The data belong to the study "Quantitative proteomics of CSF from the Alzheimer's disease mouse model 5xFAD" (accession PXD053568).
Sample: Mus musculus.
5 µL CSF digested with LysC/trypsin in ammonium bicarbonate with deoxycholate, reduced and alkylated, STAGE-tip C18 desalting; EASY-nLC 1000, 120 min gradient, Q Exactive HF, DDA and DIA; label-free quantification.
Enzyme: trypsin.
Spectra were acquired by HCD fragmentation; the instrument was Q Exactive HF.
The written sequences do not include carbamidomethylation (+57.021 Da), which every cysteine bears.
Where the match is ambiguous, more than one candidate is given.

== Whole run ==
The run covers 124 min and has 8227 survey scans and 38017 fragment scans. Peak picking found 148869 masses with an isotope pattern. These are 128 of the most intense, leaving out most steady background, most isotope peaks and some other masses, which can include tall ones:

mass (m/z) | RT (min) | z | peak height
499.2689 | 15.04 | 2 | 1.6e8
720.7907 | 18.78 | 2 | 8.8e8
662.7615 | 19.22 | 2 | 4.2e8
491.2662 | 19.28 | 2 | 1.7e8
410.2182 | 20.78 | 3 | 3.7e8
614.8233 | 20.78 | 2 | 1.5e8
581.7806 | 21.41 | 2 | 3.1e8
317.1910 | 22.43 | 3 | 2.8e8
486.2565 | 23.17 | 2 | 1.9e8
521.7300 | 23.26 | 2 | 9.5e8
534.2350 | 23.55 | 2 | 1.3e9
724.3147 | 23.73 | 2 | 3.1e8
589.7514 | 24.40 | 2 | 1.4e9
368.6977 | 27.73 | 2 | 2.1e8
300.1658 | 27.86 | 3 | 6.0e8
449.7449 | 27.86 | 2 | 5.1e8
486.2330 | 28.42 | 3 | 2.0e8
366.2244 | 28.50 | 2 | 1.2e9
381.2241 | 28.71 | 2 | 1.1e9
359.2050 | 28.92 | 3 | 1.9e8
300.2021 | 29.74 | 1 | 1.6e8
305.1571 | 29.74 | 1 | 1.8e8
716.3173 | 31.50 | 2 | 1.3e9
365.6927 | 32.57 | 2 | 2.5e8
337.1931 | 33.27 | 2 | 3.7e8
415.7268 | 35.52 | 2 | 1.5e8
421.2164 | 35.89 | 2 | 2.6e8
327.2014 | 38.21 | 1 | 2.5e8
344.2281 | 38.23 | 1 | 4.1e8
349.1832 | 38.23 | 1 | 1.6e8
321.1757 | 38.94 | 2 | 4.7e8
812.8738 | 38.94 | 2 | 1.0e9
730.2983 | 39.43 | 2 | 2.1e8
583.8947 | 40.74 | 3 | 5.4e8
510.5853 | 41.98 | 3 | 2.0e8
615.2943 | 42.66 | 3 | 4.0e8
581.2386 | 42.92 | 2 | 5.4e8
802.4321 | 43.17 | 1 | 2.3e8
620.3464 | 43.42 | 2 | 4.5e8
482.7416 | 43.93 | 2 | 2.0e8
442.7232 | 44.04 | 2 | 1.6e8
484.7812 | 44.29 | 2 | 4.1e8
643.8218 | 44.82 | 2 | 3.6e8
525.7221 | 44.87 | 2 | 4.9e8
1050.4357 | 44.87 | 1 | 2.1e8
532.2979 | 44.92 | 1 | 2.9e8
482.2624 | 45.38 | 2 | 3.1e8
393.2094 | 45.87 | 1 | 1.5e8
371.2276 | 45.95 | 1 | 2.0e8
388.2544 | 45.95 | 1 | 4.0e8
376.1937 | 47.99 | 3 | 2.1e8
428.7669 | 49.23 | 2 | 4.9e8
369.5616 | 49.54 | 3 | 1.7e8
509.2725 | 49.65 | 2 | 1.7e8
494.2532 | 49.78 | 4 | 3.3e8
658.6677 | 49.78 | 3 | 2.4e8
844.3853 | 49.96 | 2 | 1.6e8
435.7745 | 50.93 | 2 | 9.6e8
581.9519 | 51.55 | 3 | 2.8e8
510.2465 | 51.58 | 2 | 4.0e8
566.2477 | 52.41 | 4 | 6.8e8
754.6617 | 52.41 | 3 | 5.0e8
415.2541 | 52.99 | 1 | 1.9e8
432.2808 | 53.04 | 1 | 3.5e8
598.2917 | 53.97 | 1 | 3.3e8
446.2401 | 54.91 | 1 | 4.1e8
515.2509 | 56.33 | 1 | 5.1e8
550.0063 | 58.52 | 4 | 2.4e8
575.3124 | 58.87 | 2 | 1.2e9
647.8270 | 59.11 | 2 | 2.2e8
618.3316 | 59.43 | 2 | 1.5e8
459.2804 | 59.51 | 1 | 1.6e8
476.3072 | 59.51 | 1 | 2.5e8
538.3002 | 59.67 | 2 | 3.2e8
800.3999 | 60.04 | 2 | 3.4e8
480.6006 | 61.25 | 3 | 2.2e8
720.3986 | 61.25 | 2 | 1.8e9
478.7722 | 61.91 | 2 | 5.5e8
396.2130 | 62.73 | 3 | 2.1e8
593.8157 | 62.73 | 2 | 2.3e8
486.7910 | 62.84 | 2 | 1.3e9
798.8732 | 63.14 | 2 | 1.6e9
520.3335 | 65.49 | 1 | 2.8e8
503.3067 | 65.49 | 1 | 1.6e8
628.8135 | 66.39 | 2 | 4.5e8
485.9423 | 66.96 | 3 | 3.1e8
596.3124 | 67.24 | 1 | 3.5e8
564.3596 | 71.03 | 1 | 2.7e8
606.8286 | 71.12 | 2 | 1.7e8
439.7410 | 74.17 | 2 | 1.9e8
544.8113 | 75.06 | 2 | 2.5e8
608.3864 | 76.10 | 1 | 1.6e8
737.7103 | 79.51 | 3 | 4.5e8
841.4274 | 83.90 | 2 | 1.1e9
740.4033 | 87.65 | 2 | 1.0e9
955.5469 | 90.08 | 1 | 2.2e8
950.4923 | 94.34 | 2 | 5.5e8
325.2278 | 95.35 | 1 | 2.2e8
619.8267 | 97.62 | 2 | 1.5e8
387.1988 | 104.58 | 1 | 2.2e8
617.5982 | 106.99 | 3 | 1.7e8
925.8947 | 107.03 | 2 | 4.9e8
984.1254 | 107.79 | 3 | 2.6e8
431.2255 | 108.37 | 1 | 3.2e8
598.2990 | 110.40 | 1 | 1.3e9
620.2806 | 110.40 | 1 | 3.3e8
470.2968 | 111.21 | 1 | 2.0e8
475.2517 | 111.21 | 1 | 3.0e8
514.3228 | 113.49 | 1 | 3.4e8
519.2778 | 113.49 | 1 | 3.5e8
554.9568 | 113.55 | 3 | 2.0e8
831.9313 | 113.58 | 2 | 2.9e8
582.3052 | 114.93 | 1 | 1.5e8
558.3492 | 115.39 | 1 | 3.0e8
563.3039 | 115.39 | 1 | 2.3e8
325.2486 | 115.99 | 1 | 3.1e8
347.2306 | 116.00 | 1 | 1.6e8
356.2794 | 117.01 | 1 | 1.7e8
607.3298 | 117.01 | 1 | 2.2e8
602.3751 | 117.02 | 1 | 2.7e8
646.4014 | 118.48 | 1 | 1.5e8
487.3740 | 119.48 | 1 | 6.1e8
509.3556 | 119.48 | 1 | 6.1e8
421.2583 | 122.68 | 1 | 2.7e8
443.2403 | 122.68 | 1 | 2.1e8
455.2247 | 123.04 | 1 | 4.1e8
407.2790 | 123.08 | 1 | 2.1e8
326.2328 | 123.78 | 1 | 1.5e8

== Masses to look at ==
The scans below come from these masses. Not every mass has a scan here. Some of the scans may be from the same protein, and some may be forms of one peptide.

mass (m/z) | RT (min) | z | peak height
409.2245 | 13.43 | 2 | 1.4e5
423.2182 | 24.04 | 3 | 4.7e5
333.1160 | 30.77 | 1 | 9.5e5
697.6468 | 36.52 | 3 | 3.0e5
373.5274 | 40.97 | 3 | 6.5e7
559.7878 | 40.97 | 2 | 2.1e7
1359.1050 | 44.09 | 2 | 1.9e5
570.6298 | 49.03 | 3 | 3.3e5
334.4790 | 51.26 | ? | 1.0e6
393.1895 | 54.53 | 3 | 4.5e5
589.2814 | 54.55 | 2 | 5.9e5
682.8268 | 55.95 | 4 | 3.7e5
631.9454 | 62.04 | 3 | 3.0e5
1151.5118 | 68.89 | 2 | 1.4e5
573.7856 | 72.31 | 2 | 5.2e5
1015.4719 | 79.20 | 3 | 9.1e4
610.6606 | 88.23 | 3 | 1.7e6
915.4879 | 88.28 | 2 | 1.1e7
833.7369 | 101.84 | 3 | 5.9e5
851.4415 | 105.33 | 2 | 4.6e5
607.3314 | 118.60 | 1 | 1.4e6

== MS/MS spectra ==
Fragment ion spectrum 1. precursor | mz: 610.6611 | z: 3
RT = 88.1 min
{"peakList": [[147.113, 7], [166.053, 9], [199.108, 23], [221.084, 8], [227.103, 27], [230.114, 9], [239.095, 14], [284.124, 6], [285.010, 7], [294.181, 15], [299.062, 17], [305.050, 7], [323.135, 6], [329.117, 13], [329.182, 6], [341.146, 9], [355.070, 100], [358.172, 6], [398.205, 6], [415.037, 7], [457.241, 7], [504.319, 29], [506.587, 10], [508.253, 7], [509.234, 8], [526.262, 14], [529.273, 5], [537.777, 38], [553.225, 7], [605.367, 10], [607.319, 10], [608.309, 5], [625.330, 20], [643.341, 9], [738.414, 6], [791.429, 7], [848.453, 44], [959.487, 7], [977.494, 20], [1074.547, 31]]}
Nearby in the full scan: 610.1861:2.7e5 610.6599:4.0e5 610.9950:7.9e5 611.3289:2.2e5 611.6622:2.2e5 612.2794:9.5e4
Best hit: QTQVSVLPEGGETPLFK
Probability: 99%
Protein: Gelsolin (Gsn, P13020)
Explained peaks: 848.453 y8; 537.777 y10 2+; 1074.547 y10; 504.319 y4; 227.103 internal-PE; 199.108 internal-TP; 977.494 y9; 625.330 b6-H2O; 294.181 y2; 526.262 b5-H2O; 605.367 y5; 341.146 b3-NH3; 643.341 b6; 230.114 b2; 147.113 y1; 791.429 y7; 959.487 y9-H2O; 457.241 b4; 329.182 internal-TQV; 284.124 internal-PEG; 358.172 b3; 738.414 b7-H2O

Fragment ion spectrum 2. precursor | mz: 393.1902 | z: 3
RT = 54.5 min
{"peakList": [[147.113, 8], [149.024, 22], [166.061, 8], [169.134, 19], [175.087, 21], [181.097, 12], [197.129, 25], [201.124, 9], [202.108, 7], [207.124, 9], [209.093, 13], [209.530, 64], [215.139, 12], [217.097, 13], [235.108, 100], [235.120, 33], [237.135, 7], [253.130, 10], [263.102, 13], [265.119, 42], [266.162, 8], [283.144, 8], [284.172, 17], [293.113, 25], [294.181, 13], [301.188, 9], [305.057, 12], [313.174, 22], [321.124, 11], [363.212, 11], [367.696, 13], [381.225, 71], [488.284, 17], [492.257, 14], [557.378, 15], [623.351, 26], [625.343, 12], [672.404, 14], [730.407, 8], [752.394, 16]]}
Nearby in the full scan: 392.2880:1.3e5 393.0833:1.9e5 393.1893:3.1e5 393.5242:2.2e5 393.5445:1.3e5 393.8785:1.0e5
Best hit: DFYELEPHK
Probability: 99%
Protein: Glycogen phosphorylase, muscle form (Pygm, Q9WUB3)
Explained peaks: 235.108 a2; 381.225 y3; 623.351 y5; 284.172 y2; 752.394 y6; 492.257 y4-H2O; 367.696 y6-H2O 2+; 263.102 b2; 363.212 y3-H2O; 266.162 y2-H2O; 147.113 y1

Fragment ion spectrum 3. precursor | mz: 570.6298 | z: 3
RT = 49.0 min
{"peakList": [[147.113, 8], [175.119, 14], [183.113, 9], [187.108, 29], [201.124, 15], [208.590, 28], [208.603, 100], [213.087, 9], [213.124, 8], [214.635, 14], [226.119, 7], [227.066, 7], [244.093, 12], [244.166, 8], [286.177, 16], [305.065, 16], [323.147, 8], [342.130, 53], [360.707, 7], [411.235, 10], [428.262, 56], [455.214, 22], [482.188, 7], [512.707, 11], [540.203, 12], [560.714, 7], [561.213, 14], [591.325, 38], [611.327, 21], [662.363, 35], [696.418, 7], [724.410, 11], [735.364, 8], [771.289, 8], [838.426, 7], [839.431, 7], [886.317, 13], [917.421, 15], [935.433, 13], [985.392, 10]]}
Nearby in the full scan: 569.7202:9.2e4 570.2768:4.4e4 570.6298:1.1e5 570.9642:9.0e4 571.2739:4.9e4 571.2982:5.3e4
Best hit: EVNVHGQGNLAYPGVR
Probability: 90%
Protein: Neurotrophic factor BDNF precursor form (Bdnf, P21237)
Explained peaks: 428.262 y4; 591.325 y5; 662.363 y6; 917.421 b9-H2O; 201.124 a2; 175.119 y1; 214.635 y4 2+; 935.433 b9; 411.235 y4-NH3; 323.147 internal-HGQ

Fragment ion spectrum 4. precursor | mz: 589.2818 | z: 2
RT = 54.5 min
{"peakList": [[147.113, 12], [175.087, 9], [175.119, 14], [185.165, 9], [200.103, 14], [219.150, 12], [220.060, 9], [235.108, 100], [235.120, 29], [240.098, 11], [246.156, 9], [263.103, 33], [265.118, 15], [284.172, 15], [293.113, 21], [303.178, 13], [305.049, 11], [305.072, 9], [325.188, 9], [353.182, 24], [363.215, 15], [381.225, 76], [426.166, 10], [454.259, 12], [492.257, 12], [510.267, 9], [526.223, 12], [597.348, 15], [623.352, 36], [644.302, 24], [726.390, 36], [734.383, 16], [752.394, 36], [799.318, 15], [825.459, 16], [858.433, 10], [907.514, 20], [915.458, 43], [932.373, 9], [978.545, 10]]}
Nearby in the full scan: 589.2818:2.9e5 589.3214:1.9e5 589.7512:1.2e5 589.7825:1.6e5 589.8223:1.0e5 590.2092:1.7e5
The same neutral mass as scan 2, in a different charge state and at about the same time. The peaks in common include scan 2's b2, y1, y2, y3, y5 and y6.
Best hit: DFYELEPHK
Probability: 99%
Protein: Glycogen phosphorylase, muscle form (Pygm, Q9WUB3)
Explained peaks: 235.108 a2; 381.225 y3; 915.458 y7; 623.352 y5; 752.394 y6; 263.103 b2; 235.120 internal-PH; 293.113 internal-YE; 734.383 y6-H2O; 363.215 y3-H2O; 265.118 internal-YE-CO; 284.172 y2; 492.257 y4-H2O; 147.113 y1; 426.166 b3; 510.267 y4

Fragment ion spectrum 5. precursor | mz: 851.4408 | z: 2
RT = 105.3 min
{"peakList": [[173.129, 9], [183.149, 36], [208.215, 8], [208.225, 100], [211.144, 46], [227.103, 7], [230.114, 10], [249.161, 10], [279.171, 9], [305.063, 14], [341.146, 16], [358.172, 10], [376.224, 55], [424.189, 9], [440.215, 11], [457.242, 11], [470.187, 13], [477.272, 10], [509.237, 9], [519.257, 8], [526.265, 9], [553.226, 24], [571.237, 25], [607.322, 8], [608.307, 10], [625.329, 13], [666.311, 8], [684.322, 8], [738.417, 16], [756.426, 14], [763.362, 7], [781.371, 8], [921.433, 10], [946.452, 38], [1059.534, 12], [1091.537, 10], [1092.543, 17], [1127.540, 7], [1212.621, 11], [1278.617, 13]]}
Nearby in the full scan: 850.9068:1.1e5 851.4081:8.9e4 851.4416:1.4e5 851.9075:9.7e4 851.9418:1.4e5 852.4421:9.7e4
Relative to scan 1, this peptide measures about 128.09 Da lighter. Shared peaks include that scan's b2, b3 and b4. Shifted by that mass: scan 1's y4 to 376.224 (y3 here), y5 to 477.272 (y4 here), y10 to 946.452 (y9 here).
Best hit: QTQVSVLPEGGETPLF
Probability: 99%
Protein: Gelsolin (Gsn, P13020)
Explained peaks: 376.224 y3; 946.452 y9; 571.237 internal-PEGGET; 341.146 b3-NH3; 738.417 b7-H2O; 756.426 b7; 625.329 b6-H2O; 470.187 internal-PEGGE; 1059.534 y10; 457.242 b4; 440.215 b4-NH3; 230.114 b2; 477.272 y4; 358.172 b3; 526.265 b5-H2O; 279.171 y2

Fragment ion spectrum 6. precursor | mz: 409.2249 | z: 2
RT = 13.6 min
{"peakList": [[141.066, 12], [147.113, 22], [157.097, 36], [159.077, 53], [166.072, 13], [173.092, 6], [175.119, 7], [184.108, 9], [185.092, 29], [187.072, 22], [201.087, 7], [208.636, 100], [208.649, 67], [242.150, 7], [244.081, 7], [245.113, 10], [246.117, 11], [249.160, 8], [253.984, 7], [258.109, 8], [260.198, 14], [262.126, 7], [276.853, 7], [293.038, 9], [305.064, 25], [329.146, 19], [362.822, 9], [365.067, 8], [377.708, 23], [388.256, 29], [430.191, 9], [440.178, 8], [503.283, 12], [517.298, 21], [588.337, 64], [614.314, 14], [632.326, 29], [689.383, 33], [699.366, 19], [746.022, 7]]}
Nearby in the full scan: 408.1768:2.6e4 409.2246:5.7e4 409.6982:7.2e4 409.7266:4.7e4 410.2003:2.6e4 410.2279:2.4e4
Best hit: TGAAEQIK
Probability: 90%
Other contenders: TGAAEGLAK (5%)
Different peptides fit this precursor.
Protein: Translationally-controlled tumor protein (Tpt1, P63028)
Explained peaks (top candidate): 588.337 y5; 159.077 b2; 388.256 y3; 147.113 y1; 517.298 y4; 699.366 y7-NH3; 329.146 internal-AEQ; 260.198 y2; 141.066 b2-H2O; 430.191 b5

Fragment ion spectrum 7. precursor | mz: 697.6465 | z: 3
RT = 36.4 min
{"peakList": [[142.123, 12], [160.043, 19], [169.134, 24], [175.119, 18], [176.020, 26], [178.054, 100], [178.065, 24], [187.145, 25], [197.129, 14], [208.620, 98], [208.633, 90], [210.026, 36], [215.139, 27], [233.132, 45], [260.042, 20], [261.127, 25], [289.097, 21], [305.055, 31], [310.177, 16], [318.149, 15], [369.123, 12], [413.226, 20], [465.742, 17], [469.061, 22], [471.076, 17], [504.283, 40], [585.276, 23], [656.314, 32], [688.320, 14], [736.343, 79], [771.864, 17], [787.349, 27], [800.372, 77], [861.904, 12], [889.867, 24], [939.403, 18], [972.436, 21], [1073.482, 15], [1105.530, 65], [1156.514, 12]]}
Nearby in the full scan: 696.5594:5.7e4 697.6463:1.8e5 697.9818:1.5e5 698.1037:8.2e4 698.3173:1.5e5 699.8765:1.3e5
Best hit: LTVDDQQAM[Oxidation]TGQMAGDHTR
Probability: 99%
Protein: Neurexin-1 (Nrxn1, Q9CS84)
Explained peaks: 800.372 b7; 656.314 y6; 787.349 y7; 215.139 b2; 187.145 a2; 585.276 y5; 972.436 y9; 413.226 y3; 175.119 y1; 1073.482 y10; 197.129 b2-H2O; 1156.514 y11-CH4SO

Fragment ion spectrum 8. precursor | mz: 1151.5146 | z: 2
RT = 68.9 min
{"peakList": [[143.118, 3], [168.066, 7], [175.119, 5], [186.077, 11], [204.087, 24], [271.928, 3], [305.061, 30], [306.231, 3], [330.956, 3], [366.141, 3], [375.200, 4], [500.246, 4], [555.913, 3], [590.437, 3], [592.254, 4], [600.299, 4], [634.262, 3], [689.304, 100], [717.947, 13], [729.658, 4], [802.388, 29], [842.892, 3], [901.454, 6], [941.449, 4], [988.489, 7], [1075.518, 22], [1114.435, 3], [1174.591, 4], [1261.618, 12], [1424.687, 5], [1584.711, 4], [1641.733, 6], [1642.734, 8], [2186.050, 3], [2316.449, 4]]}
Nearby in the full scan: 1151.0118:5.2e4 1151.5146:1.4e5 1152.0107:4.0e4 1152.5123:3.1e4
Best hit: not identified

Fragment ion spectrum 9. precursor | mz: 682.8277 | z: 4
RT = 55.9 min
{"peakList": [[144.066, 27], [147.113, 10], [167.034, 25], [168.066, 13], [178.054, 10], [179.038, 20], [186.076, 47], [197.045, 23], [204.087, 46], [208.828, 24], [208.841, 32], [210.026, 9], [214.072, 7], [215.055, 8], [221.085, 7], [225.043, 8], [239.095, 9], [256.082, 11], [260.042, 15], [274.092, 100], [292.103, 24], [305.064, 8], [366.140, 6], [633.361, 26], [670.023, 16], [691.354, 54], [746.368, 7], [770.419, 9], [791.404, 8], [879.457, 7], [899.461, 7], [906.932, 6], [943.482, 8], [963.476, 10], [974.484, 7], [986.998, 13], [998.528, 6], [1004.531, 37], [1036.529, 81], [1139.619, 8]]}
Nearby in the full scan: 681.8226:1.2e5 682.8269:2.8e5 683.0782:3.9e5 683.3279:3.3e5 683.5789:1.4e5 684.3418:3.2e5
Best hit: VSEARPSTM[Oxidation]VVEHPEFLK with O-linked sugar of composition HexNAc1Hex1NeuAc1 (+656.228 Da) (unlocalised)
Probability: 90%
Protein: Gelsolin (Gsn, P13020)
Explained peaks: 274.092 NeuAc-H2O oxonium; 1036.529 Y0 2+; 691.354 Y0 3+; 186.076 HexNAc-H2O oxonium; 204.087 HexNAc oxonium; 144.066 HexNAc fragment oxonium; 633.361 y5; 292.103 NeuAc oxonium; 168.066 HexNAc-2H2O oxonium; 986.998 y17 2+; 147.113 y1; 963.476 b17 2+; 770.419 y6; 943.482 y16 2+; 899.461 y7; 998.528 y8; 366.140 HexHexNAc oxonium; 906.932 b16 2+

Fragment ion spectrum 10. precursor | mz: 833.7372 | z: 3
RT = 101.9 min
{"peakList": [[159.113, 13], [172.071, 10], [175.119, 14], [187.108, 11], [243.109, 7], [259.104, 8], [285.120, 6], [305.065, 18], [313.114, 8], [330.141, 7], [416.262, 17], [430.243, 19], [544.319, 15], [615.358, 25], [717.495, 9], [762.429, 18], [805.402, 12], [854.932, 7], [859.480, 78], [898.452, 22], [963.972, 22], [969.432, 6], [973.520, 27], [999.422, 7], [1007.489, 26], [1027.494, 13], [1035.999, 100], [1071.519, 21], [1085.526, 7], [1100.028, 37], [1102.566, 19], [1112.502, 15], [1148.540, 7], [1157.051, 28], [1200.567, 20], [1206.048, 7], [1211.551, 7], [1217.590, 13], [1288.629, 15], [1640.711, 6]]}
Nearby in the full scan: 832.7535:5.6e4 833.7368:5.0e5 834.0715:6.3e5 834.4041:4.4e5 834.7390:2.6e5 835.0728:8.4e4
Best hit: unidentified

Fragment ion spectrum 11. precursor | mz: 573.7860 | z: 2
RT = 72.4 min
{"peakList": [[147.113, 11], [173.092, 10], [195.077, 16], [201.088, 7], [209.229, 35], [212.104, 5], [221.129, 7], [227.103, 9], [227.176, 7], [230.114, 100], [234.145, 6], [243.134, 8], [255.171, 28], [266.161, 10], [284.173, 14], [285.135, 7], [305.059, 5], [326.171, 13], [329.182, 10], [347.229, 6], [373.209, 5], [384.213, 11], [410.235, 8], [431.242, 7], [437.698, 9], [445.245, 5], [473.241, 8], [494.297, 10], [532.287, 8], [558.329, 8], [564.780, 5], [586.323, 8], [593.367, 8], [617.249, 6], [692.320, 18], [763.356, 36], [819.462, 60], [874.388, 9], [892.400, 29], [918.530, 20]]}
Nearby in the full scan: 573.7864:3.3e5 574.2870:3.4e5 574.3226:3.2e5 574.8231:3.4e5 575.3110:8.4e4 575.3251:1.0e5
Best hit: [Formyl]-LLEACTFHK
Probability: 85%
Other contenders: something unlisted (15%)
Protein: Serotransferrin (Tf, Q921I1)
Explained peaks: 763.356 y6; 892.400 y7; 255.171 b2; 692.320 y5; 284.173 y2; 147.113 y1; 384.213 b3; 266.161 y2-H2O; 437.698 y7-H2O 2+; 874.388 y7-H2O; 532.287 y4; 431.242 y3; 227.176 a2; 564.780 precursor-H2O 2+

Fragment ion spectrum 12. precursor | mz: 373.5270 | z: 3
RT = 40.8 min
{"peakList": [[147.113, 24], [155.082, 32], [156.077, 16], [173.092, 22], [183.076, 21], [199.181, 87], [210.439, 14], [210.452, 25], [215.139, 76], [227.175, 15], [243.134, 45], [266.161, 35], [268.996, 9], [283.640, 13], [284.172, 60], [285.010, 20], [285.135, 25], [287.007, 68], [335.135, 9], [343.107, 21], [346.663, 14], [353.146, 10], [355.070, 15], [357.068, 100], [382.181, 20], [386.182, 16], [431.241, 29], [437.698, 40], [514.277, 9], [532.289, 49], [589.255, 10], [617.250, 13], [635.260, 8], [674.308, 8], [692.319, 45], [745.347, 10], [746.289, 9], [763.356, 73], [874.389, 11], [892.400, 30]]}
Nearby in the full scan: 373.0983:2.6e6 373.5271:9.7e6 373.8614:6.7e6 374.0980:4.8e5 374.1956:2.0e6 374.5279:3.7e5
Compared with scan 11, this peptide measures about 28.00 Da lighter. Shared peaks include that scan's y1, y2, y3, y4, y5, y6 and y7. Moved by the same mass: that scan's b2 to 227.175.
Best hit: LLEACTFHK
Probability: 99%
Protein: Serotransferrin (Tf, Q921I1)
Explained peaks: 199.181 a2; 215.139 internal-LE-CO; 763.356 y6; 284.172 y2; 532.289 y4; 692.319 y5; 243.134 internal-LE; 437.698 y7-H2O 2+; 266.161 y2-H2O; 892.400 y7; 431.241 y3; 285.135 internal-FH; 147.113 y1; 382.181 y6 2+; 386.182 internal-TFH; 227.175 b2; 346.663 y5 2+; 874.389 y7-H2O; 745.347 y6-H2O; 514.277 y4-H2O; 674.308 y5-H2O

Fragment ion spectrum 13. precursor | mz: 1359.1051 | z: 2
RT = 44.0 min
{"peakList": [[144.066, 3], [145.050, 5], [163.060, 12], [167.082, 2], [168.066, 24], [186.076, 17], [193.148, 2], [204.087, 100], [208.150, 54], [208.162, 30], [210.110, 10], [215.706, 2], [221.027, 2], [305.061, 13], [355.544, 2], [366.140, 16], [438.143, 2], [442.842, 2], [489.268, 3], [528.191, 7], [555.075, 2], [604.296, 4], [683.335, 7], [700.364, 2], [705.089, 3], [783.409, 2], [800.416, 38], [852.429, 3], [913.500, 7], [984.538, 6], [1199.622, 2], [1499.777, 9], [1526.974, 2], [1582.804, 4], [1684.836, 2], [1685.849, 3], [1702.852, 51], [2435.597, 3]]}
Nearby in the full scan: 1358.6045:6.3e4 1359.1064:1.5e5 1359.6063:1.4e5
Best hit: VN[Glycan:HexNAc2Hex5]SSQALPVDGGEVK via the M+1 peak
Probability: 90%
Protein: Neurexin-1 (Nrxn1, Q9CS84)
Explained peaks: 204.087 HexNAc oxonium; 1702.852 Y1; 800.416 y8; 168.066 HexNAc-2H2O oxonium; 186.076 HexNAc-H2O oxonium; 366.140 HexHexNAc oxonium; 1499.777 Y0; 683.335 b7-NH3; 913.500 y9; 528.191 Hex2HexNAc oxonium; 984.538 y10; 604.296 y6; 489.268 y5; 144.066 HexNAc fragment oxonium; 1199.622 y12; 700.364 b7

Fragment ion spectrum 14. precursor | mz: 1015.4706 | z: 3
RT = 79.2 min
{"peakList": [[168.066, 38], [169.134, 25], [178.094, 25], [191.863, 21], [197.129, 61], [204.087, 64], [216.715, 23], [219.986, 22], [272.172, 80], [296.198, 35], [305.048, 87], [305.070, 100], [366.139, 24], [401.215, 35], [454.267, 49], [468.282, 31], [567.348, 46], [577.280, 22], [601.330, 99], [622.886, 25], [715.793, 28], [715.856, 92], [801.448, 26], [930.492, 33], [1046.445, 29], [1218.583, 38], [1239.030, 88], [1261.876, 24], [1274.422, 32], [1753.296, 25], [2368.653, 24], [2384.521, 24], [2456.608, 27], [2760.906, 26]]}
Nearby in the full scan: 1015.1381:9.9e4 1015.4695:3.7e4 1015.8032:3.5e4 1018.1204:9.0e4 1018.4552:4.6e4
Best hit: SALPVVPCQGPSCQDQTCQETVSLEPR via the M+1 peak
Probability: 90%
Protein: Protocadherin Fat 2 (Fat2, Q5F226)
Explained peaks: 601.330 y5; 1239.030 y21 2+; 272.172 y2; 567.348 b6; 1218.583 y10; 296.198 internal-PVV; 401.215 y3; 930.492 y8; 468.282 b5; 801.448 y7

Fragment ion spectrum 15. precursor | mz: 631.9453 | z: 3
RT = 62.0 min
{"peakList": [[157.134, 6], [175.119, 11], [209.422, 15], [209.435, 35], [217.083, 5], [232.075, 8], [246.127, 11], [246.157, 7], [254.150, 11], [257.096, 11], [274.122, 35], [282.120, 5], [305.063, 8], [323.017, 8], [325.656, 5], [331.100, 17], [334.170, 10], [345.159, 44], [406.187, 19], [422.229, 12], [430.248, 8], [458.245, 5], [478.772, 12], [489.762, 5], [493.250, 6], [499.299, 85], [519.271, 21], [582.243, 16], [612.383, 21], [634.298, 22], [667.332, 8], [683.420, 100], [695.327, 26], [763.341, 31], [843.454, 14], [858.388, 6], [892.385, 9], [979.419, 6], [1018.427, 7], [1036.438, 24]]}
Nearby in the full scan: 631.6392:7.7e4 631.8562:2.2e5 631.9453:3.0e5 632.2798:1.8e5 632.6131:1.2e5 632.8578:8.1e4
Best hit: SGHWNIYGSEEDLCAR
Probability: 99%
Protein: C-type mannose receptor 2 (Mrc2, Q64449)
Explained peaks: 345.159 internal-LCA; 763.341 y6; 695.327 b6; 1036.438 y9; 634.298 y5; 519.271 y4; 406.187 y3; 582.243 b5; 175.119 y1; 892.385 y7; 667.332 a6; 246.157 y2; 1018.427 y9-H2O; 979.419 y8; 858.388 b7; 282.120 b3

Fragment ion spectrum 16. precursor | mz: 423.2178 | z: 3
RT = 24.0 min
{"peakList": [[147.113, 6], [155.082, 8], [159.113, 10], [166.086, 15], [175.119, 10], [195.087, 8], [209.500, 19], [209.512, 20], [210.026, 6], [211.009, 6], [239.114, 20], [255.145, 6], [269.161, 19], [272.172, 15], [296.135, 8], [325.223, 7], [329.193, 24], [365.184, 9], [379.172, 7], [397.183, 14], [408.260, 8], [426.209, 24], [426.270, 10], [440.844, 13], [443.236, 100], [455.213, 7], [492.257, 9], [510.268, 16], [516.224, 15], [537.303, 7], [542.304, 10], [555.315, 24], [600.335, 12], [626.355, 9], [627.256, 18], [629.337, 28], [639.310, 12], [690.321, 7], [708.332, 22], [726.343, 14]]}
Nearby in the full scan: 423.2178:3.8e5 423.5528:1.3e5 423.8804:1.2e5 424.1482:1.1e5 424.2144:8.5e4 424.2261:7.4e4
Best hit: THGTLESVNGPR
Probability: 99%
Protein: Neurotrophic factor BDNF precursor form (Bdnf, P21237)
Explained peaks: 443.236 y4; 629.337 y6; 426.209 y4-NH3; 329.193 y3; 708.332 b7-H2O; 239.114 b2; 510.268 b5; 272.172 y2; 726.343 b7; 397.183 b4; 639.310 b6; 175.119 y1; 542.304 y5; 492.257 b5-H2O; 195.087 internal-HG; 155.082 internal-GP; 296.135 b3; 379.172 b4-H2O; 255.145 y2-NH3

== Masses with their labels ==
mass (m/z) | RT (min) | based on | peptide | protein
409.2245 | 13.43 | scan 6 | TGAAEQIK | Tpt1
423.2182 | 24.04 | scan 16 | THGTLESVNGPR | Bdnf
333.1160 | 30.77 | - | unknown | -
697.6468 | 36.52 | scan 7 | LTVDDQQAM[Oxidation]TGQMAGDHTR | Nrxn1
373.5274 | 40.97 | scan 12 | LLEACTFHK | Tf
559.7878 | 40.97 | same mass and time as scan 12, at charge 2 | LLEACTFHK | Tf
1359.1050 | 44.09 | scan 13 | VN[Glycan:HexNAc2Hex5]SSQALPVDGGEVK via the M+1 peak | Nrxn1
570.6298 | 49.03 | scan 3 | EVNVHGQGNLAYPGVR | Bdnf
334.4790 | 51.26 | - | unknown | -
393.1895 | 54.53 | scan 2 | DFYELEPHK | Pygm
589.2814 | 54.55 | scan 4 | DFYELEPHK | Pygm
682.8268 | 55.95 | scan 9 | VSEARPSTM[Oxidation]VVEHPEFLK plus O-linked sugar of composition HexNAc1Hex1NeuAc1 (+656.228 Da), site not determined | Gsn
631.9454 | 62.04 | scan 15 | SGHWNIYGSEEDLCAR | Mrc2
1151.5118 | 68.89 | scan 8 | unknown | -
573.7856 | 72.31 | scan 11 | [Formyl]-LLEACTFHK | Tf
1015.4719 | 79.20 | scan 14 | SALPVVPCQGPSCQDQTCQETVSLEPR via the M+1 peak | Fat2
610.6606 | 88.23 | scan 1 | QTQVSVLPEGGETPLFK | Gsn
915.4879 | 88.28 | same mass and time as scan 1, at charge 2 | QTQVSVLPEGGETPLFK | Gsn
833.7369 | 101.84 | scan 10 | unknown | -
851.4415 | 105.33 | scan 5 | QTQVSVLPEGGETPLF | Gsn
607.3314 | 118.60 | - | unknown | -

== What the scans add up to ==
- Scans 1, 5 and 9: 3 peptides of Gelsolin (Gsn, P13020). These scans cover residues 42-59 and 372-388 of its 780 residues.
- Scans 3 and 16: 2 peptides of Neurotrophic factor BDNF precursor form (Bdnf, P21237). These scans cover residues 23-50 of its 249 residues.
- Scans 7 and 13: 2 peptides of Neurexin-1 (Nrxn1, Q9CS84). These scans cover residues 189-203 and 830-848 of its 1514 residues.